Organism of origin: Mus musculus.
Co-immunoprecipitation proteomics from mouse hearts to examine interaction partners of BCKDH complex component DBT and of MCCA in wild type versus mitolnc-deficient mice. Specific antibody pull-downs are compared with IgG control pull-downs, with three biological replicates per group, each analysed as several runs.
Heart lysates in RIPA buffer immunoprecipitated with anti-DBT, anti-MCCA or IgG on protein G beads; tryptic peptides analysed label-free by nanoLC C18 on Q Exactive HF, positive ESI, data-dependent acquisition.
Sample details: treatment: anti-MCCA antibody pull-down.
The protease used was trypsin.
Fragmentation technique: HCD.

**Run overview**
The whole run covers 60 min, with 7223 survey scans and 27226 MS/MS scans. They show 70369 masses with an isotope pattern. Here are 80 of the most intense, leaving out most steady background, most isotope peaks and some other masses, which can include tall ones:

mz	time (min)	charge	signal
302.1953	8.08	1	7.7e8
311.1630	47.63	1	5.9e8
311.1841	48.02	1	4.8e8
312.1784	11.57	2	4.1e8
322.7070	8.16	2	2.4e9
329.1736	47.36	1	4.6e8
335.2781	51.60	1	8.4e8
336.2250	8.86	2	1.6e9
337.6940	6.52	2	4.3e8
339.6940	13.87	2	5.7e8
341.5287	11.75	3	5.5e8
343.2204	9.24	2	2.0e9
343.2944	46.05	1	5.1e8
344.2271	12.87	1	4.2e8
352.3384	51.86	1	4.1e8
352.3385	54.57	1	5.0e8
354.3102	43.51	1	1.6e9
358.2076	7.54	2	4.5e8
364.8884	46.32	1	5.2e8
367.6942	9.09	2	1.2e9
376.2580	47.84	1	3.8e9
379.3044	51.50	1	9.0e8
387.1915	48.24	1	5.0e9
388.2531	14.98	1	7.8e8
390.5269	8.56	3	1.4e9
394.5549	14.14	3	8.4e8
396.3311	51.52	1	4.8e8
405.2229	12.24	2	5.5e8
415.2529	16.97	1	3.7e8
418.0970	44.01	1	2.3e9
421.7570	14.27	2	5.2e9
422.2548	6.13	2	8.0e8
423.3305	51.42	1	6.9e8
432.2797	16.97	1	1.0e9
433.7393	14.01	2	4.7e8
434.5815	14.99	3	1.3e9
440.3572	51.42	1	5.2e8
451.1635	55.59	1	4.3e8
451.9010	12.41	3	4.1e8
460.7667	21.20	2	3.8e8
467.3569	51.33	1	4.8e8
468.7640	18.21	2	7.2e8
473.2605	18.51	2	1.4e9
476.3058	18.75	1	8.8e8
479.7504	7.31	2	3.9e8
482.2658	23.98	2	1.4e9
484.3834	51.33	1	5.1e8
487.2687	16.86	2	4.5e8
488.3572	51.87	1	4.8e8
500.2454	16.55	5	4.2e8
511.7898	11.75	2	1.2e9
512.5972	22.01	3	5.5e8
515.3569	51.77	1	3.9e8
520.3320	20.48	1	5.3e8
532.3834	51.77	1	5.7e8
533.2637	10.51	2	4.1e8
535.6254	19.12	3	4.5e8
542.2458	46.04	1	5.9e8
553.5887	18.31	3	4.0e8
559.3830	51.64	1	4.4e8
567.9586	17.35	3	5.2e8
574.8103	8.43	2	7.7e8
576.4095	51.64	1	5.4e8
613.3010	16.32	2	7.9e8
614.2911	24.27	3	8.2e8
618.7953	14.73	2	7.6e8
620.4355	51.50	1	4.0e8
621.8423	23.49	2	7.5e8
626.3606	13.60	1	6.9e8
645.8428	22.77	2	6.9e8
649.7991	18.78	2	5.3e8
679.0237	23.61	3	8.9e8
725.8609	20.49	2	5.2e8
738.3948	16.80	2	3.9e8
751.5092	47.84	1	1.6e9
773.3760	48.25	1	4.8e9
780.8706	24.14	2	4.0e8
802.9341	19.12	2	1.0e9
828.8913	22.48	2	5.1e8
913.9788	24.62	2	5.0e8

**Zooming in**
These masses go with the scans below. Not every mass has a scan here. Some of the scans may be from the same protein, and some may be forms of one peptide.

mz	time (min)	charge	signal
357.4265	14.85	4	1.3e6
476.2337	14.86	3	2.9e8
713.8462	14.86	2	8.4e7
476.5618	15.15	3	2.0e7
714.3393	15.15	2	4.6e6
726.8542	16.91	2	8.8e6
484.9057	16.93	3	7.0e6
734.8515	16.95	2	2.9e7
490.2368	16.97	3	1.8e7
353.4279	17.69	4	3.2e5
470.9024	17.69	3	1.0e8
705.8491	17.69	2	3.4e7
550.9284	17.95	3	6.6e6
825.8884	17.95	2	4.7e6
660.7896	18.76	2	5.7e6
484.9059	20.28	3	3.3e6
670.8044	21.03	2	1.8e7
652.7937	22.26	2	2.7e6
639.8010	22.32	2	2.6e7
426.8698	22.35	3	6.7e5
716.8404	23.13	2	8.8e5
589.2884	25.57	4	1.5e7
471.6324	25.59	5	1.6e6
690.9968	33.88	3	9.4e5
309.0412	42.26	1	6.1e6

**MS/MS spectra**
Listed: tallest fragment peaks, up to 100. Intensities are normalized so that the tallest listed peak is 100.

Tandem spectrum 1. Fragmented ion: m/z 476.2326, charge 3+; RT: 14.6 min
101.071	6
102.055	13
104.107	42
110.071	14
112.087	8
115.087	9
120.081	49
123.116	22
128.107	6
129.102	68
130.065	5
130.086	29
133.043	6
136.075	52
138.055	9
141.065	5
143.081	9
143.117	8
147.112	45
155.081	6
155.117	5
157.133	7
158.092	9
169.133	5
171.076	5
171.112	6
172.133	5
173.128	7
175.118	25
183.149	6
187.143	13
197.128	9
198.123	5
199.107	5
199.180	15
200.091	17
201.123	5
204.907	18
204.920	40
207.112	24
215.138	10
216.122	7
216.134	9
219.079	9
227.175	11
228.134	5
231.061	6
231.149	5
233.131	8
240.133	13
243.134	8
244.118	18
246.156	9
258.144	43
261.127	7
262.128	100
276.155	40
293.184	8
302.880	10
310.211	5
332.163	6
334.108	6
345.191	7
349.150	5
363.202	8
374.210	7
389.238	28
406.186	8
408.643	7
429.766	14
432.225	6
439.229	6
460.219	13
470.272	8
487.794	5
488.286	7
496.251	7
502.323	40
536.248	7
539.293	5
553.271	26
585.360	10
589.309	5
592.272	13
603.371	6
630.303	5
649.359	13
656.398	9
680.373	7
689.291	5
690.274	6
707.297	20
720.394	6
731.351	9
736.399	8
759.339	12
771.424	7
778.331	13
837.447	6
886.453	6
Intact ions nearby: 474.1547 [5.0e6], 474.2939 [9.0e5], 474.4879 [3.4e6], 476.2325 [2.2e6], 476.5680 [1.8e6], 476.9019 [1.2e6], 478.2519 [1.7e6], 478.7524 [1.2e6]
Likeliest peptide: KSFNDDAM[Oxidation]LIEK - confident
Protein: Methylcrotonoyl-CoA carboxylase subunit alpha, mitochondrial (Mccc1, Q99MR8)
Annotation:
  147.112 y_1 +K
  276.155 y_2 +E
  389.238 y_3 +I
  502.323 y_4 +L
  649.359 y_5 +M[Oxidation]
  720.394 y_6 +A
  216.134 b_2 +KS
  363.202 b_3 +F
  592.272 b_5 +ND
  707.297 b_6 +D
  778.331 b_7 +A
  129.102 y_1-H2O
  130.086 y_1-NH3
  258.144 y_2-H2O
  585.360 y_5-CH4SO
  656.398 y_6-CH4SO
  771.424 y_7-CH4SO
  886.453 y_8-CH4SO
  198.123 b_2-H2O
  199.107 b_2-NH3
  345.191 b_3-H2O
  460.219 b_4-NH3
  689.291 b_6-H2O
  690.274 b_6-NH3
  332.163 int. AM[Oxidation]L
  334.108 int. DAM[Oxidation]
  349.150 int. SFN
  374.210 int. M[Oxidation]LI
  102.055 imm. E
  120.081 imm. F

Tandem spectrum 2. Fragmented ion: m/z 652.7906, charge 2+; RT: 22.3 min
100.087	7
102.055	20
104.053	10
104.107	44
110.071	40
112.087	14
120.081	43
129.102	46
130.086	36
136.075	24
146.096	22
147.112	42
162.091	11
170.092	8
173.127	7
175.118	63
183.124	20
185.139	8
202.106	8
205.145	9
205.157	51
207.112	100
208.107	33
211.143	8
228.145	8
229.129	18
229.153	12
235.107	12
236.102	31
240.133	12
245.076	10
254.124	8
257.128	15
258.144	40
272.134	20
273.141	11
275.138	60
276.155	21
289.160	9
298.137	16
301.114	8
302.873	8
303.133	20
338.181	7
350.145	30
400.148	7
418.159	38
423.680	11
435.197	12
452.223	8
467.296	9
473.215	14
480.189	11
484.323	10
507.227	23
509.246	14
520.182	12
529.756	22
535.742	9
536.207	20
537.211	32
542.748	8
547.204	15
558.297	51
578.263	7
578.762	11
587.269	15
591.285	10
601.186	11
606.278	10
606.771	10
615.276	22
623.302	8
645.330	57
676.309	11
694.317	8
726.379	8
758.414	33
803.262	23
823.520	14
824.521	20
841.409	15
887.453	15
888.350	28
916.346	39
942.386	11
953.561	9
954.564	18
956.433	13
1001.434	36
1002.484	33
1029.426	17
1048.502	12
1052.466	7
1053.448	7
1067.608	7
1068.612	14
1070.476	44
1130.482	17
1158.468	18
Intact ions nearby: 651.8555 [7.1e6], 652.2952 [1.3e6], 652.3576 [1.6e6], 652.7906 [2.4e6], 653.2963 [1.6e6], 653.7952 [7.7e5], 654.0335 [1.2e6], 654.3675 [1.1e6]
Likeliest peptide: SFNDDAMLIEK and a sodium ion in place of a proton (+21.982 Da), position not fixed by the fragments - fairly confident
Protein: Methylcrotonoyl-CoA carboxylase subunit alpha, mitochondrial (Mccc1, Q99MR8)
Annotation:
  147.112 y_1 +K
  276.155 y_2 +E
  956.433 y_8
  1070.476 y_9 +N
  535.742 y_9^2
  235.107 b_2 +SF
  601.186 b_5 +ND[Cation:Na]D
  803.262 b_7 +AM
  916.346 b_8 +L
  1029.426 b_9 +I
  1158.468 b_10 +E
  129.102 y_1-H2O
  130.086 y_1-NH3
  258.144 y_2-H2O
  1052.466 y_9-H2O
  1053.448 y_9-NH3
  207.112 a_2
  888.350 a_8
  1001.434 a_9
  1130.482 a_10
  102.055 imm. E
  104.053 imm. M
  120.081 imm. F

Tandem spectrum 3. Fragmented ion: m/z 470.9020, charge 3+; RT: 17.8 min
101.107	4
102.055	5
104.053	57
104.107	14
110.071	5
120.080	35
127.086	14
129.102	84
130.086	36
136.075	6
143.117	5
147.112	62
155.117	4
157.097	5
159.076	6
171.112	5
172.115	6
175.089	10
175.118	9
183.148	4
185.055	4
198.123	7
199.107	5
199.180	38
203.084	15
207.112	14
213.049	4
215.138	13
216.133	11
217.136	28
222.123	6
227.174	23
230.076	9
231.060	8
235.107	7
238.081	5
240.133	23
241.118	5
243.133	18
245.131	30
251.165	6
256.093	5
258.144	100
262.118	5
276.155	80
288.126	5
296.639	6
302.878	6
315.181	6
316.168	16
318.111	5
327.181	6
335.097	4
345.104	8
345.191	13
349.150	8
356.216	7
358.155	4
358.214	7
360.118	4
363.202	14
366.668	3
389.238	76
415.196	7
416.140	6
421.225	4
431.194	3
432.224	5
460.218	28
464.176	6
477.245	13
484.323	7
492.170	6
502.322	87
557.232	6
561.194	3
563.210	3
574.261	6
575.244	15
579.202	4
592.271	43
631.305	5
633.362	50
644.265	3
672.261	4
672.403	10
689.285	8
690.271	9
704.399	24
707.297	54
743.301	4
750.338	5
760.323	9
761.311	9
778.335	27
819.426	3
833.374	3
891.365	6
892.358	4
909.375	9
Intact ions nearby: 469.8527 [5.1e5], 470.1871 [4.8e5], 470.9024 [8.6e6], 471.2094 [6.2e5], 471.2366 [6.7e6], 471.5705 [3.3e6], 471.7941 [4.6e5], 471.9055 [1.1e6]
Relative to scan 1, this peptide measures about 15.99 Da lighter. Shared peaks include scan 1's b_3, b_5, b_6, b_7, y_1, y_2, y_3 and y_4. Moved by the same mass: scan 1's y_5 to 633.362, y_6 to 704.399.
Likeliest peptide: KSFNDDAMLIEK - confident
Protein: Methylcrotonoyl-CoA carboxylase subunit alpha, mitochondrial (Mccc1, Q99MR8)
Annotation:
  147.112 y_1 +K
  276.155 y_2 +E
  389.238 y_3 +I
  502.322 y_4 +L
  633.362 y_5 +M
  704.399 y_6 +A
  819.426 y_7 +D
  216.133 b_2 +KS
  363.202 b_3 +F
  477.245 b_4 +N
  592.271 b_5 +D
  296.639 b_5^2
  707.297 b_6 +D
  778.335 b_7 +A
  909.375 b_8 +M
  129.102 y_1-H2O
  130.086 y_1-NH3
  258.144 y_2-H2O
  198.123 b_2-H2O
  199.107 b_2-NH3
  345.191 b_3-H2O
  460.218 b_4-NH3
  574.261 b_5-H2O
  575.244 b_5-NH3
  288.126 b_5-NH3^2
  689.285 b_6-H2O
  690.271 b_6-NH3
  760.323 b_7-H2O
  761.311 b_7-NH3
  891.365 b_8-H2O
  101.107 a_1
  750.338 a_7
  175.089 int. AM-CO
  199.180 int. LI-CO
  203.084 int. AM
  207.112 int. SF-CO
  215.138 int. IE-CO
  217.136 int. ML-CO
  227.174 int. LI
  230.076 int. ND
  231.060 int. DD
  235.107 int. SF
  243.133 int. IE
  245.131 int. ML
  262.118 int. FN
  316.168 int. AML
  318.111 int. DAM
  345.104 int. NDD
  349.150 int. SFN
  356.216 int. LIE
  358.214 int. MLI
  416.140 int. NDDA
  431.194 int. DAML
  464.176 int. SFND
  492.170 int. FNDD
  102.055 imm. E
  104.053 imm. M
  120.080 imm. F

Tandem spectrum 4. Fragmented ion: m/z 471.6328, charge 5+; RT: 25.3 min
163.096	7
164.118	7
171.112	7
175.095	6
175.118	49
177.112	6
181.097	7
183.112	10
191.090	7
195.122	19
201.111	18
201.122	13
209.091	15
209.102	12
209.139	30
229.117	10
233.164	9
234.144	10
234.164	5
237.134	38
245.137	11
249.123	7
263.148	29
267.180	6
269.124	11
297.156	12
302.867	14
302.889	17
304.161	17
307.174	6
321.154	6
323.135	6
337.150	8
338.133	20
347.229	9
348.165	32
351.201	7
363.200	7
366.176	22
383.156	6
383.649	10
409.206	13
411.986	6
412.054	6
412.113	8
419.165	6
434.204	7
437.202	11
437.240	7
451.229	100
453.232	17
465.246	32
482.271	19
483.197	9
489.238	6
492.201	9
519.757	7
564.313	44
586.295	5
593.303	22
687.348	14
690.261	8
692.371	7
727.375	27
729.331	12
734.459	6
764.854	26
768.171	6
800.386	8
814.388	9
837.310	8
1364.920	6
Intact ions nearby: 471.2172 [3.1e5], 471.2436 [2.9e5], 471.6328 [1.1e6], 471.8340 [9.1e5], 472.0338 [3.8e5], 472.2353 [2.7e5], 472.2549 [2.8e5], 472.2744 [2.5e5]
Likeliest peptide: HVEVQVFGDHHGN[Deamidated]AVYLFER - fairly confident
Protein: Methylcrotonoyl-CoA carboxylase subunit alpha, mitochondrial (Mccc1, Q99MR8)
Annotation:
  175.118 y_1 +R
  304.161 y_2 +E
  451.229 y_3 +F
  564.313 y_4 +L
  727.375 y_5 +Y
  237.134 b_2 +HV
  366.176 b_3 +E
  465.246 b_4 +V
  593.303 b_5 +Q
  297.156 b_5^2
  692.371 b_6 +V
  729.331 b_13^2
  764.854 b_14^2 +A
  814.388 b_15^2 +V
  434.204 y_3-NH3
  348.165 b_3-H2O
  209.139 a_2
  171.112 int. AV
  201.122 int. VE-CO
  229.117 int. VE

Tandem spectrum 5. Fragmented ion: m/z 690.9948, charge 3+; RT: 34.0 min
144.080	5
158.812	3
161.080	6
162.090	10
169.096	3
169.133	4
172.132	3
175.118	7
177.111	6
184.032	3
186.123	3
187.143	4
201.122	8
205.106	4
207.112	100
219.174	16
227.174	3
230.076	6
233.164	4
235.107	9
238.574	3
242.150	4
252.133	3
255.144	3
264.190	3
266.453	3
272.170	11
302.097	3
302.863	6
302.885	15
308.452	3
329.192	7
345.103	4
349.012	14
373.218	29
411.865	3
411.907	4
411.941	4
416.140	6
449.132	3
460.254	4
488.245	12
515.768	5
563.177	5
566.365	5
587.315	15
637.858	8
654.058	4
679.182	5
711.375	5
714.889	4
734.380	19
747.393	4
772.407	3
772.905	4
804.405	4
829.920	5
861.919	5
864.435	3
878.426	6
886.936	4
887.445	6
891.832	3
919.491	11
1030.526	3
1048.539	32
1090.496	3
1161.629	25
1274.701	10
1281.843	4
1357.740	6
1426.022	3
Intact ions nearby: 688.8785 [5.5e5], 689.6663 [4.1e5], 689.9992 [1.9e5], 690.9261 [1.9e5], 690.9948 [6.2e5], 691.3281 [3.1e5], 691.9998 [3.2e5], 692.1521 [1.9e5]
Likeliest peptide: SFNDDAM[Oxidation]LIEK[Carbamidomethyl]FVDTPR - fairly confident
Protein: Methylcrotonoyl-CoA carboxylase subunit alpha, mitochondrial (Mccc1, Q99MR8)
Annotation:
  175.118 y_1 +R
  272.170 y_2 +P
  373.218 y_3 +T
  488.245 y_4 +D
  587.315 y_5 +V
  734.380 y_6 +F
  919.491 y_7 +K[Carbamidomethyl]
  460.254 y_7^2
  1048.539 y_8 +E
  1161.629 y_9 +I
  1274.701 y_10 +L
  637.858 y_10^2
  711.375 y_11^2 +M[Oxidation]
  804.405 y_13^2 +DA
  861.919 y_14^2 +D
  235.107 b_2 +SF
  255.144 y_2-NH3
  1030.526 y_8-H2O
  515.768 y_8-H2O^2
  1357.740 y_11-CH4SO
  772.407 y_13-CH4SO^2
  829.920 y_14-CH4SO^2
  207.112 a_2
  227.174 int. LI
  230.076 int. ND
  302.097 int. DDA
  345.103 int. NDD
  416.140 int. NDDA
  449.132 int. DDAM[Oxidation]
  772.905 y_13-CH4SO^2 iso1

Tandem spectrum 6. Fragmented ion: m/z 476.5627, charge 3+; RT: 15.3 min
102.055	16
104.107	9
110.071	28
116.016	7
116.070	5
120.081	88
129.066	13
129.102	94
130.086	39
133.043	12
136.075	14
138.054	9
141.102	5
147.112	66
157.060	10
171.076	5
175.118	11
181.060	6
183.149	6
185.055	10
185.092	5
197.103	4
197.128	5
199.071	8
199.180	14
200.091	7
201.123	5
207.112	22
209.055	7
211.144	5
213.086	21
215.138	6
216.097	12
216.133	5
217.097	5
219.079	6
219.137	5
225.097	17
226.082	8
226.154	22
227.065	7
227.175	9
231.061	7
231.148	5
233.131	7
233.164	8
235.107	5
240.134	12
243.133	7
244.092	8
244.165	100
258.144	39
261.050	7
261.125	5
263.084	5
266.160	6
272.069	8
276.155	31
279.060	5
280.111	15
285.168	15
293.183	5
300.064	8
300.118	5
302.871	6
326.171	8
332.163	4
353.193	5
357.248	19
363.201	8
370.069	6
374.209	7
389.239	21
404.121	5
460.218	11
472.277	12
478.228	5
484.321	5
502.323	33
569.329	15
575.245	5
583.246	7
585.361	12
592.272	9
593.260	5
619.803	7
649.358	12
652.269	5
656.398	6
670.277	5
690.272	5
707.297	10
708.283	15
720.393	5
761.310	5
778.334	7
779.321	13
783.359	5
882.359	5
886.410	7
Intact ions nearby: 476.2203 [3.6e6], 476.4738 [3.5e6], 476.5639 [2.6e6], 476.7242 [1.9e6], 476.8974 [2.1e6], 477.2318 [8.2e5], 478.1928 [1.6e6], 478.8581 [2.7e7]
Compared with scan 1, the neutral mass is about 0.99 Da heavier. Shared peaks include scan 1's b_2, b_3, y_1, y_2, y_3, y_4, y_5 and y_6. Shifted by that mass: scan 1's b_5 to 593.260, b_6 to 708.283, b_7 to 779.321.
Likeliest peptide: KSFN[Deamidated]DDAM[Oxidation]LIEK - fairly confident
Protein: Methylcrotonoyl-CoA carboxylase subunit alpha, mitochondrial (Mccc1, Q99MR8)
Annotation:
  147.112 y_1 +K
  276.155 y_2 +E
  389.239 y_3 +I
  502.323 y_4 +L
  649.358 y_5 +M[Oxidation]
  720.393 y_6 +A
  216.133 b_2 +KS
  363.201 b_3 +F
  478.228 b_4 +N[Deamidated]
  593.260 b_5 +D
  708.283 b_6 +D
  779.321 b_7 +A
  129.102 y_1-H2O
  130.086 y_1-NH3
  258.144 y_2-H2O
  585.361 y_5-CH4SO
  656.398 y_6-CH4SO
  460.218 b_4-H2O
  575.245 b_5-H2O
  690.272 b_6-H2O
  761.310 b_7-H2O
  332.163 int. AM[Oxidation]L
  374.209 int. M[Oxidation]LI
  102.055 imm. E
  120.081 imm. F

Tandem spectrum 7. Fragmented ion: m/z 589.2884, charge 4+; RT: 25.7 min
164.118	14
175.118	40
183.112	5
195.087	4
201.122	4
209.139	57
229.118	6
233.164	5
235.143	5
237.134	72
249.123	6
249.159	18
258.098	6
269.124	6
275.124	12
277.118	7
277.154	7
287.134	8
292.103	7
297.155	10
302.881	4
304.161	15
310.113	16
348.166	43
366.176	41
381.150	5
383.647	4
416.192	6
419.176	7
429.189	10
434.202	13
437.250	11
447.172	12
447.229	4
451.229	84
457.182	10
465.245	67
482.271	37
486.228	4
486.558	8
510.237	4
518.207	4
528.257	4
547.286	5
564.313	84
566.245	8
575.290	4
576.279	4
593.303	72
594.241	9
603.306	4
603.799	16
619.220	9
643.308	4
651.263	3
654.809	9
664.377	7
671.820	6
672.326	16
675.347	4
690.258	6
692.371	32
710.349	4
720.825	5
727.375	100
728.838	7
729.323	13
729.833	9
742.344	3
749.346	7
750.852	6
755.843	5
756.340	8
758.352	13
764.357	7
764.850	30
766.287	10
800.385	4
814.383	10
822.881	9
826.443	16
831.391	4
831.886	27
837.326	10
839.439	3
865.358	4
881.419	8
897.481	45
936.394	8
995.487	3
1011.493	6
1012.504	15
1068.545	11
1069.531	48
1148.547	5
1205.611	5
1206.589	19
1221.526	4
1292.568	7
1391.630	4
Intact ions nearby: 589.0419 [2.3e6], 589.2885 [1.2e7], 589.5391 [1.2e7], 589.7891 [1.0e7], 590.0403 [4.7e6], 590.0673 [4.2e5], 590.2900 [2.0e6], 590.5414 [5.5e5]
Same neutral mass as scan 4, at another charge and at about the same time. The peaks in common include scan 4's b_6, b_14^2, b_15^2, y_1, y_2, y_3, y_4 and y_5.
Likeliest peptide: HVEVQVFGDHHGN[Deamidated]AVYLFER - confident
Protein: Methylcrotonoyl-CoA carboxylase subunit alpha, mitochondrial (Mccc1, Q99MR8)
Annotation:
  175.118 y_1 +R
  304.161 y_2 +E
  451.229 y_3 +F
  564.313 y_4 +L
  727.375 y_5 +Y
  826.443 y_6 +V
  897.481 y_7 +A
  1012.504 y_8 +N[Deamidated]
  1069.531 y_9 +G
  1206.589 y_10 +H
  603.799 y_10^2
  672.326 y_11^2 +H
  729.833 y_12^2 +D
  758.352 y_13^2 +G
  831.886 y_14^2 +F
  881.419 y_15^2 +V
  237.134 b_2 +HV
  366.176 b_3 +E
  465.245 b_4 +V
  593.303 b_5 +Q
  297.155 b_5^2
  692.371 b_6 +V
  839.439 b_7 +F
  1011.493 b_9 +GD
  1148.547 b_10 +H
  643.308 b_11^2 +H
  671.820 b_12^2 +G
  486.558 b_13^3 +N[Deamidated]
  764.850 b_14^2 +A
  510.237 b_14^3
  814.383 b_15^2 +V
  287.134 y_2-NH3
  434.202 y_3-NH3
  547.286 y_4-NH3
  710.349 y_5-NH3
  995.487 y_8-NH3
  749.346 y_13-H2O^2
  822.881 y_14-H2O^2
  348.166 b_3-H2O
  447.229 b_4-H2O
  575.290 b_5-H2O
  576.279 b_5-NH3
  675.347 b_6-NH3
  755.843 b_14-H2O^2
  756.340 b_14-NH3^2
  209.139 a_2
  437.250 a_4
  664.377 a_6
  195.087 int. HG
  201.122 int. VE-CO
  229.118 int. VE
  249.123 int. FE-CO
  249.159 int. YL-CO
  275.124 int. HH
  277.118 int. FE
  277.154 int. YL
  310.113 int. GDH
  381.150 int. HGN[Deamidated]A
  447.172 int. GDHH
  457.182 int. FGDH

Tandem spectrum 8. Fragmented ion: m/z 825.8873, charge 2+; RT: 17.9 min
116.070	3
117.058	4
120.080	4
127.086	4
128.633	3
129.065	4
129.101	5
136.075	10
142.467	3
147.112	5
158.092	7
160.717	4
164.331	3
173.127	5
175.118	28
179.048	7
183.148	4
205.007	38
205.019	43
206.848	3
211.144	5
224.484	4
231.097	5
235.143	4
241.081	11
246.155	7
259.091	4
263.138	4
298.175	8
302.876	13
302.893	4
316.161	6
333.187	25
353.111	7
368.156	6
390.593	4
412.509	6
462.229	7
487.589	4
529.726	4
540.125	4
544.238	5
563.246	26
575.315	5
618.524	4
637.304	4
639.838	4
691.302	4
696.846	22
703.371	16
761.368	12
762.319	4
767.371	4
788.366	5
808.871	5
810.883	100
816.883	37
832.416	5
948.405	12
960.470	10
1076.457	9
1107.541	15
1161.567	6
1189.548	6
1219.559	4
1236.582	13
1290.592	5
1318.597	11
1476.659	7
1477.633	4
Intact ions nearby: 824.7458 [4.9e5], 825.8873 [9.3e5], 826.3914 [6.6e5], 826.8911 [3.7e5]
Likeliest peptide: [Acetyl]-SEREFQEQLESAR - fairly confident
Protein: Methylcrotonoyl-CoA carboxylase subunit alpha, mitochondrial (Mccc1, Q99MR8)
Annotation:
  175.118 y_1 +R
  246.155 y_2 +A
  333.187 y_3 +S
  462.229 y_4 +E
  575.315 y_5 +L
  703.371 y_6 +Q
  832.416 y_7 +E
  960.470 y_8 +Q
  1107.541 y_9 +F
  1236.582 y_10 +E
  696.846 y_11^2 +R
  761.368 y_12^2 +E
  259.091 b_2 +[Acetyl]-SE
  544.238 b_4 +RE
  691.302 b_5 +F
  948.405 b_7 +QE
  1076.457 b_8 +Q
  1189.548 b_9 +L
  1318.597 b_10 +E
  1476.659 b_12 +SA
  158.092 y_1-NH3
  316.161 y_3-NH3
  1219.559 y_10-NH3
  241.081 b_2-H2O
  529.726 b_8-H2O^2
  231.097 a_2
  1290.592 a_10
  816.883 p-H2O^2
  120.080 imm. F

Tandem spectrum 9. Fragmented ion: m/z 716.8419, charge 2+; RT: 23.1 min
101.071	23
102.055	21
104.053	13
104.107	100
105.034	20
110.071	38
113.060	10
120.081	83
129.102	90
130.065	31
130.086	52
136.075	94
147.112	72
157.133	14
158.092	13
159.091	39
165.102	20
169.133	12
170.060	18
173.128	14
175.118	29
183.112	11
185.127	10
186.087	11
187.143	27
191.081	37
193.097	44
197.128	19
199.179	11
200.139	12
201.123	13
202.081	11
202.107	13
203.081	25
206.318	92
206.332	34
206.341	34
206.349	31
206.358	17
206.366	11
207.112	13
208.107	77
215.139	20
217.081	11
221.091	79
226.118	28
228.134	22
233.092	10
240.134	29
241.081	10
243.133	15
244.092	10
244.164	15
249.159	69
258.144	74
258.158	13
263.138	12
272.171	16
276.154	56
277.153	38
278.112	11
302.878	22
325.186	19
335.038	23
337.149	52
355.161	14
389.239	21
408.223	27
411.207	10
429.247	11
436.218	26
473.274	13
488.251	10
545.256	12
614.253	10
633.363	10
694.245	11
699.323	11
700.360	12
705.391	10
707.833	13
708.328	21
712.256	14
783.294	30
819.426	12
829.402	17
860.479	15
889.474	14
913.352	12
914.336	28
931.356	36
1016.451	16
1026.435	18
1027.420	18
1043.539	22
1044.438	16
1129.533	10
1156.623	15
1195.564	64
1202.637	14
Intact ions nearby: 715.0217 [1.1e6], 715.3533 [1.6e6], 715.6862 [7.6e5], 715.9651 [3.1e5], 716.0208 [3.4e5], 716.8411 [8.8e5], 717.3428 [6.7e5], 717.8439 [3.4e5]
Against scan 3, this peptide measures about 21.99 Da heavier. Recurring here: that scan's y_1, y_2, y_3, y_5 and y_7. Moved by the same mass: scan 3's b_5 to 614.253, b_8 to 931.356.
Likeliest peptide: KSFNDDAMLIEK + a sodium ion in place of a proton (+21.982 Da) (site open) - fairly confident
Protein: Methylcrotonoyl-CoA carboxylase subunit alpha, mitochondrial (Mccc1, Q99MR8)
Annotation:
  147.112 y_1 +K
  276.154 y_2 +E
  389.239 y_3 +I
  633.363 y_5 +ML
  819.426 y_7 +DA
  614.253 b_5
  931.356 b_8 +DAM
  1044.438 b_9 +L
  129.102 y_1-H2O
  130.086 y_1-NH3
  258.144 y_2-H2O
  712.256 b_6-NH3
  783.294 b_7-NH3
  913.352 b_8-H2O
  914.336 b_8-NH3
  1026.435 b_9-H2O
  1027.420 b_9-NH3
  1016.451 a_9
  707.833 p-H2O^2
  708.328 p-NH3^2
  102.055 imm. E
  104.053 imm. M
  120.081 imm. F

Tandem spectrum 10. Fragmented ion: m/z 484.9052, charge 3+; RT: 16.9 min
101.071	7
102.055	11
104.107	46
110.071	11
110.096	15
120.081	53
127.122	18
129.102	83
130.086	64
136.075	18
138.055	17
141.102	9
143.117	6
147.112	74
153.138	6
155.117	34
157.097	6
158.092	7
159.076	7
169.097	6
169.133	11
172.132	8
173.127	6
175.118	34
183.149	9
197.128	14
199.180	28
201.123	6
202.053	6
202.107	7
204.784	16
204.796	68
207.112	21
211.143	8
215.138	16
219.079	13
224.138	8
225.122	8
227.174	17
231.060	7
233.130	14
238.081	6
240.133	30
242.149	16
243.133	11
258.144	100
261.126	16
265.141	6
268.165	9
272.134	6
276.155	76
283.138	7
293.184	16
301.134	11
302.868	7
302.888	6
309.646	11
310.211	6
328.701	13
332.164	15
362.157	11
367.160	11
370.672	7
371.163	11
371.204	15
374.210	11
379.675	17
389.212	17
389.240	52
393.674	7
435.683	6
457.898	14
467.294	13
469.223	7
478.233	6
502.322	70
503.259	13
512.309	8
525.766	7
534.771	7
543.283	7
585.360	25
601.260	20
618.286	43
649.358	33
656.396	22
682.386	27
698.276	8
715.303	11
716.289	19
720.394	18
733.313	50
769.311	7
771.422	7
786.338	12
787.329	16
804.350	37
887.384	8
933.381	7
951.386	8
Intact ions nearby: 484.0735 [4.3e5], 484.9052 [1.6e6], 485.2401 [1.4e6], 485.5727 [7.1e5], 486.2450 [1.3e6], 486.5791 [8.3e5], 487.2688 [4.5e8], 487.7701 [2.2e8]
Compared with scan 1, this peptide measures about 26.02 Da heavier. Recurring here: that scan's y_1, y_2, y_3, y_4, y_5 and y_6. Shifted by that mass: scan 1's b_2 to 242.149, b_5 to 618.286, b_6 to 733.313, b_7 to 804.350.
Likeliest peptide: [Delta:H(2)C(2)]-KSFNDDAM[Oxidation]LIEK - fairly confident
Protein: Methylcrotonoyl-CoA carboxylase subunit alpha, mitochondrial (Mccc1, Q99MR8)
Annotation:
  147.112 y_1 +K
  276.155 y_2 +E
  389.240 y_3 +I
  502.322 y_4 +L
  649.358 y_5 +M[Oxidation]
  720.394 y_6 +A
  155.117 b_1 +[Delta:H(2)C(2)]-K
  242.149 b_2 +S
  503.259 b_4 +FN
  618.286 b_5 +D
  309.646 b_5^2
  733.313 b_6 +D
  367.160 b_6^2
  804.350 b_7 +A
  951.386 b_8 +M[Oxidation]
  129.102 y_1-H2O
  130.086 y_1-NH3
  258.144 y_2-H2O
  585.360 y_5-CH4SO
  656.396 y_6-CH4SO
  771.422 y_7-CH4SO
  224.138 b_2-H2O
  225.122 b_2-NH3
  371.204 b_3-H2O
  601.260 b_5-NH3
  301.134 b_5-NH3^2
  715.303 b_6-H2O
  716.289 b_6-NH3
  786.338 b_7-H2O
  787.329 b_7-NH3
  393.674 b_7-H2O^2
  887.384 b_8-CH4SO
  933.381 b_8-H2O
  127.122 a_1
  199.180 int. LI-CO
  215.138 int. IE-CO
  219.079 int. AM[Oxidation]
  227.174 int. LI
  231.060 int. DD
  233.130 int. M[Oxidation]L-CO
  243.133 int. IE
  261.126 int. M[Oxidation]L
  332.164 int. AM[Oxidation]L
  374.210 int. M[Oxidation]LI
  102.055 imm. E
  120.081 imm. F

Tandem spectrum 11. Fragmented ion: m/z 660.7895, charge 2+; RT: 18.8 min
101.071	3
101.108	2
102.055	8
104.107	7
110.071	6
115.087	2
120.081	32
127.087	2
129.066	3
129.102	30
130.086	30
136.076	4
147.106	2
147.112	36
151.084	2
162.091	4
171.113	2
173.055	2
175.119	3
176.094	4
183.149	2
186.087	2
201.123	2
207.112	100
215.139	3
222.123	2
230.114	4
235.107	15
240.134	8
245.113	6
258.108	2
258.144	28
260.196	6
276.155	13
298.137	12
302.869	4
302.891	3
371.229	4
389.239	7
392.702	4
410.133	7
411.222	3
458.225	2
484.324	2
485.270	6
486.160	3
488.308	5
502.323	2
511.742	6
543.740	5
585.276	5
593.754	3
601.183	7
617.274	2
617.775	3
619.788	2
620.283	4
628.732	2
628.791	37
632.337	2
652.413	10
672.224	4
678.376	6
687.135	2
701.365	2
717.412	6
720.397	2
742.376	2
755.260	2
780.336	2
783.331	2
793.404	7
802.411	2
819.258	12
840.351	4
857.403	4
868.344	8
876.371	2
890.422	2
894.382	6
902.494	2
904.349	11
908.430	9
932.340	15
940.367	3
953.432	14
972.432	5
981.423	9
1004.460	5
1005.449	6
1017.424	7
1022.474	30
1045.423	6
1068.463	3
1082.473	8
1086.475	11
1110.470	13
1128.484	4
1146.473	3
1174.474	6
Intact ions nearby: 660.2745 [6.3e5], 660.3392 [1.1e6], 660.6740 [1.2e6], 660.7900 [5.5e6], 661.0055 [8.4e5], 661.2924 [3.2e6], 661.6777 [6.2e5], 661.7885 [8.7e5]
Compared with scan 2, the neutral mass is about 16.00 Da heavier. Recurring here: scan 2's b_2, b_5, y_1 and y_2. Moved by the same mass: scan 2's b_7 to 819.258, b_8 to 932.340, b_9 to 1045.423, b_10 to 1174.474, y_8 to 972.432.
Likeliest peptide: SFNDDAM[Oxidation]LIEK plus a sodium ion in place of a proton (+21.982 Da), site not determined - fairly confident
Protein: Methylcrotonoyl-CoA carboxylase subunit alpha, mitochondrial (Mccc1, Q99MR8)
Annotation:
  147.112 y_1 +K
  276.155 y_2 +E
  389.239 y_3 +I
  502.323 y_4 +L
  720.397 y_6 +AM[Oxidation]
  857.403 y_7 +D[Cation:Na]
  972.432 y_8 +D
  1086.475 y_9 +N
  543.740 y_9^2
  617.274 y_10^2 +F
  235.107 b_2 +SF
  601.183 b_5 +NDD[Cation:Na]
  672.224 b_6 +A
  819.258 b_7 +M[Oxidation]
  932.340 b_8 +L
  1045.423 b_9 +I
  1174.474 b_10 +E
  129.102 y_1-H2O
  130.086 y_1-NH3
  258.144 y_2-H2O
  371.229 y_3-H2O
  632.337 y_5-NH3
  793.404 y_7-CH4SO
  908.430 y_8-CH4SO
  1022.474 y_9-CH4SO
  1068.463 y_9-H2O
  511.742 y_9-CH4SO^2
  585.276 y_10-CH4SO^2
  755.260 b_7-CH4SO
  868.344 b_8-CH4SO
  981.423 b_9-CH4SO
  1110.470 b_10-CH4SO
  207.112 a_2
  904.349 a_8
  1017.424 a_9
  1146.473 a_10
  628.791 p-CH4SO^2
  101.108 imm. K
  102.055 imm. E
  120.081 imm. F
  617.775 y_10^2 iso1

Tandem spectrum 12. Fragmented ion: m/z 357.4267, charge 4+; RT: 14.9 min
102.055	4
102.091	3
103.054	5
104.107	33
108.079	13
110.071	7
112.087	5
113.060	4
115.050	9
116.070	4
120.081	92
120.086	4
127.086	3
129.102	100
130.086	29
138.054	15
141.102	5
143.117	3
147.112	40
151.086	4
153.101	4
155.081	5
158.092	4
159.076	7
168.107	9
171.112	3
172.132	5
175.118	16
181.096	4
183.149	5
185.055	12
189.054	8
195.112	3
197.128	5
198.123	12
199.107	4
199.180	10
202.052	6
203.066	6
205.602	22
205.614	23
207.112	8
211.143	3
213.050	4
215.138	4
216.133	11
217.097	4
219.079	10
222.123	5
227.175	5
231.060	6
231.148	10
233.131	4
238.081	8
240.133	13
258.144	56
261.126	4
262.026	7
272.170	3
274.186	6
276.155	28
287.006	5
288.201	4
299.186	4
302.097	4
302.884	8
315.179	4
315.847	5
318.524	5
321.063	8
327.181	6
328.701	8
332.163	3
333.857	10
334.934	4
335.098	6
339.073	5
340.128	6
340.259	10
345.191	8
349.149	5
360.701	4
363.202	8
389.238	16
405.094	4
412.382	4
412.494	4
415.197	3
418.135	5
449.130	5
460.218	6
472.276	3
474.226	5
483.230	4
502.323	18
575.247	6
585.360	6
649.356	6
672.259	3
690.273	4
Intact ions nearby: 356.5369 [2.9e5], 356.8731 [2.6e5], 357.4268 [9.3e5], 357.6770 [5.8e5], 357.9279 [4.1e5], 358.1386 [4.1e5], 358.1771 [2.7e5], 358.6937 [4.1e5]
Same neutral mass as scan 1, in a different charge state and at about the same time. Shared peaks include that scan's b_2, b_3, y_1, y_2, y_3, y_4 and y_5.
Likeliest peptide: KSFNDDAM[Oxidation]LIEK - confident
Protein: Methylcrotonoyl-CoA carboxylase subunit alpha, mitochondrial (Mccc1, Q99MR8)
Annotation:
  147.112 y_1 +K
  276.155 y_2 +E
  389.238 y_3 +I
  502.323 y_4 +L
  649.356 y_5 +M[Oxidation]
  360.701 y_6^2 +A
  216.133 b_2 +KS
  363.202 b_3 +F
  129.102 y_1-H2O
  130.086 y_1-NH3
  258.144 y_2-H2O
  585.360 y_5-CH4SO
  328.701 y_6-CH4SO^2
  198.123 b_2-H2O
  199.107 b_2-NH3
  345.191 b_3-H2O
  460.218 b_4-NH3
  575.247 b_5-NH3
  690.273 b_6-NH3
  302.097 int. DDA
  332.163 int. AM[Oxidation]L
  349.149 int. SFN
  449.130 int. DDAM[Oxidation]
  102.055 imm. E
  120.081 imm. F

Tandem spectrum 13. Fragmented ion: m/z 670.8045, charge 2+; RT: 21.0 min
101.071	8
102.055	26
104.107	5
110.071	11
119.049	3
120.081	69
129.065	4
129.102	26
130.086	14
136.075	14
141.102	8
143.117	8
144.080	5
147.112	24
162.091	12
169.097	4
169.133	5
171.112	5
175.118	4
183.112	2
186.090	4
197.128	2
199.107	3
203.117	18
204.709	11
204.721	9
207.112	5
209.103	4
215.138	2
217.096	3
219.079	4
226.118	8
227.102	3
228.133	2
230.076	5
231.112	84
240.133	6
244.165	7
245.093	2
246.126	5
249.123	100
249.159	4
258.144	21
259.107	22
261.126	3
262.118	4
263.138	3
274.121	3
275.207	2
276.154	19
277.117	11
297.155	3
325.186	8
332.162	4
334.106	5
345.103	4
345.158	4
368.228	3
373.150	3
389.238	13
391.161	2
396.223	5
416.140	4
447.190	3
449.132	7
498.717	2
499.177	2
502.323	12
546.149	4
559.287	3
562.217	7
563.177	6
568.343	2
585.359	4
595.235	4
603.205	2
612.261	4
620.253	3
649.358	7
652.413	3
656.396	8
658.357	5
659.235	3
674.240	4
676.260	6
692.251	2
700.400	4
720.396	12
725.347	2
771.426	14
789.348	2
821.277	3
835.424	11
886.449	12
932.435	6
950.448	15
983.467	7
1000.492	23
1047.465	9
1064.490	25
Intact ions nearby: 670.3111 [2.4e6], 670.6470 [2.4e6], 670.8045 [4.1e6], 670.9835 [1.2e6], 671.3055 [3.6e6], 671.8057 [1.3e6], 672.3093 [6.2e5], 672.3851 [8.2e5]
Against scan 11, this peptide measures about 20.03 Da heavier. Recurring here: scan 11's y_1, y_2, y_3, y_4 and y_6. Moved by the same mass: that scan's b_6 to 692.251.
Likeliest peptide: [Acetyl]-SFNDDAM[Oxidation]LIEK - fairly confident
Protein: Methylcrotonoyl-CoA carboxylase subunit alpha, mitochondrial (Mccc1, Q99MR8)
Annotation:
  147.112 y_1 +K
  276.154 y_2 +E
  389.238 y_3 +I
  502.323 y_4 +L
  649.358 y_5 +M[Oxidation]
  325.186 y_5^2
  720.396 y_6 +A
  835.424 y_7 +D
  950.448 y_8 +D
  1064.490 y_9 +N
  277.117 b_2 +[Acetyl]-SF
  391.161 b_3 +N
  692.251 b_6 +DDA
  129.102 y_1-H2O
  130.086 y_1-NH3
  258.144 y_2-H2O
  585.359 y_5-CH4SO
  656.396 y_6-CH4SO
  771.426 y_7-CH4SO
  886.449 y_8-CH4SO
  932.435 y_8-H2O
  1000.492 y_9-CH4SO
  259.107 b_2-H2O
  373.150 b_3-H2O
  603.205 b_5-H2O
  674.240 b_6-H2O
  821.277 b_7-H2O
  102.055 a_1
  249.123 a_2
  219.079 int. AM[Oxidation]
  230.076 int. ND
  261.126 int. M[Oxidation]L
  262.118 int. FN
  332.162 int. AM[Oxidation]L
  334.106 int. DAM[Oxidation]
  345.103 int. NDD
  416.140 int. NDDA
  447.190 int. DAM[Oxidation]L
  449.132 int. DDAM[Oxidation]
  120.081 imm. F

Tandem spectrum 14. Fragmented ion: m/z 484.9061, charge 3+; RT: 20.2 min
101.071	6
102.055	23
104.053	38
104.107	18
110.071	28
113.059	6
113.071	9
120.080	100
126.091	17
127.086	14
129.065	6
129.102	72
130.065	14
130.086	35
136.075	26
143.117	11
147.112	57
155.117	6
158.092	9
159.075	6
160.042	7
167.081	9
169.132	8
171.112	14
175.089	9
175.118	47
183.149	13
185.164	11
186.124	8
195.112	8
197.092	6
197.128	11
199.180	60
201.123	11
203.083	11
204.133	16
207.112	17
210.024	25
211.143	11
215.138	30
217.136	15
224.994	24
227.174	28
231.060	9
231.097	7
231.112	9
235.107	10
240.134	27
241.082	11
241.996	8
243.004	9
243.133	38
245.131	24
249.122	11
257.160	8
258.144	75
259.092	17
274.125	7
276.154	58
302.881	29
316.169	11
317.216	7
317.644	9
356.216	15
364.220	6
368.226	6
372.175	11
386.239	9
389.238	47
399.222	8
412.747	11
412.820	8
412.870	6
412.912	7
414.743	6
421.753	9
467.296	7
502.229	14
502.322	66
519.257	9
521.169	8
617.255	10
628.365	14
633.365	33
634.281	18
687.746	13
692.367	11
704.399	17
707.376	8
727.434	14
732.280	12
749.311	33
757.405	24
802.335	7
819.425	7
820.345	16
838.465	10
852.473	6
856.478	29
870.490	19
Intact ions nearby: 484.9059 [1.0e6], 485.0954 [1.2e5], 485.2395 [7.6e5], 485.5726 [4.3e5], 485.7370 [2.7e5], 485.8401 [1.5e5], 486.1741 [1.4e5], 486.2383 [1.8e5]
Compared with scan 3, this peptide measures about 42.01 Da heavier. The peaks in common include scan 3's y_1, y_2, y_3, y_4, y_5, y_6 and y_7. Shifted by that mass, divided by the ion's charge: scan 3's b_2 to 258.144, b_4 to 519.257, b_5 to 634.281, b_5^2 to 317.644, b_6 to 749.311.
Likeliest peptide: [Acetyl]-KSFNDDAMLIEK - fairly confident
Protein: Methylcrotonoyl-CoA carboxylase subunit alpha, mitochondrial (Mccc1, Q99MR8)
Annotation:
  147.112 y_1 +K
  276.154 y_2 +E
  389.238 y_3 +I
  502.322 y_4 +L
  633.365 y_5 +M
  704.399 y_6 +A
  819.425 y_7 +D
  171.112 b_1 +[Acetyl]-K
  258.144 b_2 +S
  519.257 b_4 +FN
  634.281 b_5 +D
  317.644 b_5^2
  749.311 b_6 +D
  820.345 b_7 +A
  129.102 y_1-H2O
  130.086 y_1-NH3
  240.134 b_2-H2O
  502.229 b_4-NH3
  617.255 b_5-NH3
  732.280 b_6-NH3
  802.335 b_7-H2O
  143.117 a_1
  316.169 int. AML
  356.216 int. LIE
  102.055 imm. E
  104.053 imm. M
  120.080 imm. F

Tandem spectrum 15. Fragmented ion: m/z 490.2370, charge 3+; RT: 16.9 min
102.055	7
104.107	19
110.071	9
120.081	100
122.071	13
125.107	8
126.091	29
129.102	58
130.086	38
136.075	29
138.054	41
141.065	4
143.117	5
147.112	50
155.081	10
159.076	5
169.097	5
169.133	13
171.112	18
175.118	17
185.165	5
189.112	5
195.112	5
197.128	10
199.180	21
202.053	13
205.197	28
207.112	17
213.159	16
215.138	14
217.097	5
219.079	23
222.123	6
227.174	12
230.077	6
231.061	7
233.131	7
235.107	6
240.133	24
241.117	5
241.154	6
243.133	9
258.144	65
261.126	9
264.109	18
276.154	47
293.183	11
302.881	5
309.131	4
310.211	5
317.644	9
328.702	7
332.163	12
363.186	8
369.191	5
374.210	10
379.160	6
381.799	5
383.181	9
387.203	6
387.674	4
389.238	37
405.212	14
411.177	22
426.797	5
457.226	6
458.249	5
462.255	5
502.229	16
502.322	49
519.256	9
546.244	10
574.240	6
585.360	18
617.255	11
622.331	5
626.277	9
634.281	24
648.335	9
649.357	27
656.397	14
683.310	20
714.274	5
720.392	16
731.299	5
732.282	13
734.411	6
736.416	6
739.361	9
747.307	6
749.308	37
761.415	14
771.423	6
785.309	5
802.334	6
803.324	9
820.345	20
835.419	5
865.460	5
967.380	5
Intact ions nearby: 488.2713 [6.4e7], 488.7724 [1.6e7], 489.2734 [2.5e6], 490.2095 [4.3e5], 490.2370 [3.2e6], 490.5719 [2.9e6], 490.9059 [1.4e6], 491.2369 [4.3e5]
Compared with scan 14, this peptide measures about 15.99 Da heavier. Shared peaks include scan 14's b_5, b_5^2, b_6, b_7, y_1, y_2, y_3 and y_4. Moved by the same mass: scan 14's y_5 to 649.357, y_6 to 720.392, y_7 to 835.419.
Likeliest peptide: [Acetyl]-KSFNDDAM[Oxidation]LIEK - fairly confident
Protein: Methylcrotonoyl-CoA carboxylase subunit alpha, mitochondrial (Mccc1, Q99MR8)
Annotation:
  147.112 y_1 +K
  276.154 y_2 +E
  389.238 y_3 +I
  502.322 y_4 +L
  649.357 y_5 +M[Oxidation]
  720.392 y_6 +A
  835.419 y_7 +D
  171.112 b_1 +[Acetyl]-K
  258.144 b_2 +S
  405.212 b_3 +F
  519.256 b_4 +N
  634.281 b_5 +D
  317.644 b_5^2
  749.308 b_6 +D
  820.345 b_7 +A
  967.380 b_8 +M[Oxidation]
  129.102 y_1-H2O
  130.086 y_1-NH3
  585.360 y_5-CH4SO
  656.397 y_6-CH4SO
  771.423 y_7-CH4SO
  240.133 b_2-H2O
  241.117 b_2-NH3
  387.203 b_3-H2O
  502.229 b_4-NH3
  617.255 b_5-NH3
  309.131 b_5-NH3^2
  731.299 b_6-H2O
  732.282 b_6-NH3
  802.334 b_7-H2O
  803.324 b_7-NH3
  143.117 a_1
  199.180 int. LI-CO
  207.112 int. SF-CO
  215.138 int. IE-CO
  217.097 int. SF-H2O
  219.079 int. AM[Oxidation]
  227.174 int. LI
  230.077 int. ND
  231.061 int. DD
  233.131 int. M[Oxidation]L-CO
  235.107 int. SF
  243.133 int. IE
  261.126 int. M[Oxidation]L
  332.163 int. AM[Oxidation]L
  374.210 int. M[Oxidation]LI
  102.055 imm. E
  120.081 imm. F

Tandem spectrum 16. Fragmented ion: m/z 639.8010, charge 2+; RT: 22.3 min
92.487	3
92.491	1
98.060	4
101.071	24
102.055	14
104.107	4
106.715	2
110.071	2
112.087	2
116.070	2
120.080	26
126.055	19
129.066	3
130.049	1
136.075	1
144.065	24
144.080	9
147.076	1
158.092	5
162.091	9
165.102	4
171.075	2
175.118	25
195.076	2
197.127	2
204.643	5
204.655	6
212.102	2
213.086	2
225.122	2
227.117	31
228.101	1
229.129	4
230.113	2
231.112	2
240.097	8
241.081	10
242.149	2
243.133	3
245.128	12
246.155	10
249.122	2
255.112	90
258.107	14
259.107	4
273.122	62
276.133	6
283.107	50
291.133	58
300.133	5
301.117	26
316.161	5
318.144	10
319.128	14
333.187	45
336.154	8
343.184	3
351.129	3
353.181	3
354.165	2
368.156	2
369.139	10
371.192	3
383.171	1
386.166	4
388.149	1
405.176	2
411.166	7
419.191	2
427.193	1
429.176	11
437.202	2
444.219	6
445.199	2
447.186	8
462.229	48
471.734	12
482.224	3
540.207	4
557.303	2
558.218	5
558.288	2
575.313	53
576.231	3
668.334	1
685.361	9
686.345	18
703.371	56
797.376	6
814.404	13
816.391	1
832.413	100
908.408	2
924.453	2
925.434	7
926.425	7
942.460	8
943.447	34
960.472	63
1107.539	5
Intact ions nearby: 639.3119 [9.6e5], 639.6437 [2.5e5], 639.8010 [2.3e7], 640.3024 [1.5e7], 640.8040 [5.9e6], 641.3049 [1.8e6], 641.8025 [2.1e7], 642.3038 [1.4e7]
Against scan 8, the neutral mass is about 372.17 Da lighter. Recurring here: that scan's y_2, y_3, y_4, y_5, y_6, y_7, y_8 and y_9. Shifted by that mass: scan 8's b_5 to 319.128 (b_2 here), b_7 to 576.231 (b_4 here).
Likeliest peptide: [Acetyl]-EFQEQLESAR - fairly confident
Protein: Methylcrotonoyl-CoA carboxylase subunit alpha, mitochondrial (Mccc1, Q99MR8)
Annotation:
  175.118 y_1 +R
  246.155 y_2 +A
  333.187 y_3 +S
  462.229 y_4 +E
  575.313 y_5 +L
  703.371 y_6 +Q
  832.413 y_7 +E
  960.472 y_8 +Q
  1107.539 y_9 +F
  319.128 b_2 +[Acetyl]-EF
  447.186 b_3 +Q
  576.231 b_4 +E
  158.092 y_1-NH3
  229.129 y_2-NH3
  316.161 y_3-NH3
  444.219 y_4-H2O
  445.199 y_4-NH3
  557.303 y_5-H2O
  558.288 y_5-NH3
  685.361 y_6-H2O
  686.345 y_6-NH3
  343.184 y_6-H2O^2
  814.404 y_7-H2O
  942.460 y_8-H2O
  943.447 y_8-NH3
  471.734 y_8-H2O^2
  301.117 b_2-H2O
  429.176 b_3-H2O
  558.218 b_4-H2O
  144.065 a_1
  291.133 a_2
  419.191 a_3
  225.122 int. LE-H2O
  230.113 int. QE-CO
  240.097 int. QE-H2O
  242.149 int. QL
  243.133 int. LE
  258.107 int. QE
  276.133 int. FQ
  353.181 int. EQL-H2O
  368.156 int. QEQ-H2O
  371.192 int. EQL
  386.166 int. QEQ
  405.176 int. FQE
  101.071 imm. Q
  102.055 imm. E
  112.087 imm. R-NH3
  120.080 imm. F

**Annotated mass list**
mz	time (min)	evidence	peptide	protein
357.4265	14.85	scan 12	KSFNDDAM[Oxidation]LIEK	Mccc1
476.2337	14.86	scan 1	KSFNDDAM[Oxidation]LIEK	Mccc1
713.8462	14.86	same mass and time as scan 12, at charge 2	KSFNDDAM[Oxidation]LIEK	Mccc1
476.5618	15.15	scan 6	KSFN[Deamidated]DDAM[Oxidation]LIEK	Mccc1
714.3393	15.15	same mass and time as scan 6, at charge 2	KSFN[Deamidated]DDAM[Oxidation]LIEK	Mccc1
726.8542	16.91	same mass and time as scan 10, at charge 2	[Delta:H(2)C(2)]-KSFNDDAM[Oxidation]LIEK	Mccc1
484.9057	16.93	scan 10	[Delta:H(2)C(2)]-KSFNDDAM[Oxidation]LIEK	Mccc1
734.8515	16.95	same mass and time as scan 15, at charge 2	[Acetyl]-KSFNDDAM[Oxidation]LIEK	Mccc1
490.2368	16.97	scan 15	[Acetyl]-KSFNDDAM[Oxidation]LIEK	Mccc1
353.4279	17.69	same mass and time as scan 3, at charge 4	KSFNDDAMLIEK	Mccc1
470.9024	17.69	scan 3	KSFNDDAMLIEK	Mccc1
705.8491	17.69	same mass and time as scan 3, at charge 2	KSFNDDAMLIEK	Mccc1
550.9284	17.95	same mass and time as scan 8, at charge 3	[Acetyl]-SEREFQEQLESAR	Mccc1
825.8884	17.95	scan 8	[Acetyl]-SEREFQEQLESAR	Mccc1
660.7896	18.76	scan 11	SFNDDAM[Oxidation]LIEK with a sodium ion in place of a proton (+21.982 Da); the site is not settled	Mccc1
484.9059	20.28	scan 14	[Acetyl]-KSFNDDAMLIEK	Mccc1
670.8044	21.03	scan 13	[Acetyl]-SFNDDAM[Oxidation]LIEK	Mccc1
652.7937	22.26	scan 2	SFNDDAMLIEK with a sodium ion in place of a proton (+21.982 Da) (unlocalised)	Mccc1
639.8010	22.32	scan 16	[Acetyl]-EFQEQLESAR	Mccc1
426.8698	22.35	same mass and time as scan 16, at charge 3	[Acetyl]-EFQEQLESAR	Mccc1
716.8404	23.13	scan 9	KSFNDDAMLIEK + a sodium ion in place of a proton (+21.982 Da) (site open)	Mccc1
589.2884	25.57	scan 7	HVEVQVFGDHHGN[Deamidated]AVYLFER	Mccc1
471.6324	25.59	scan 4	HVEVQVFGDHHGN[Deamidated]AVYLFER	Mccc1
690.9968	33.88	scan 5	SFNDDAM[Oxidation]LIEK[Carbamidomethyl]FVDTPR	Mccc1
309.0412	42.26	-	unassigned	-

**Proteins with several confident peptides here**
- Scans 1, 2, 3, 4, 5, 6, 7, 8, 9, 10, 11, 12, 13, 14, 15 and 16: 6 peptides of Methylcrotonoyl-CoA carboxylase subunit alpha, mitochondrial (Mccc1, Q99MR8). These scans cover residues 216-228 and 233-270 of its 717 residues.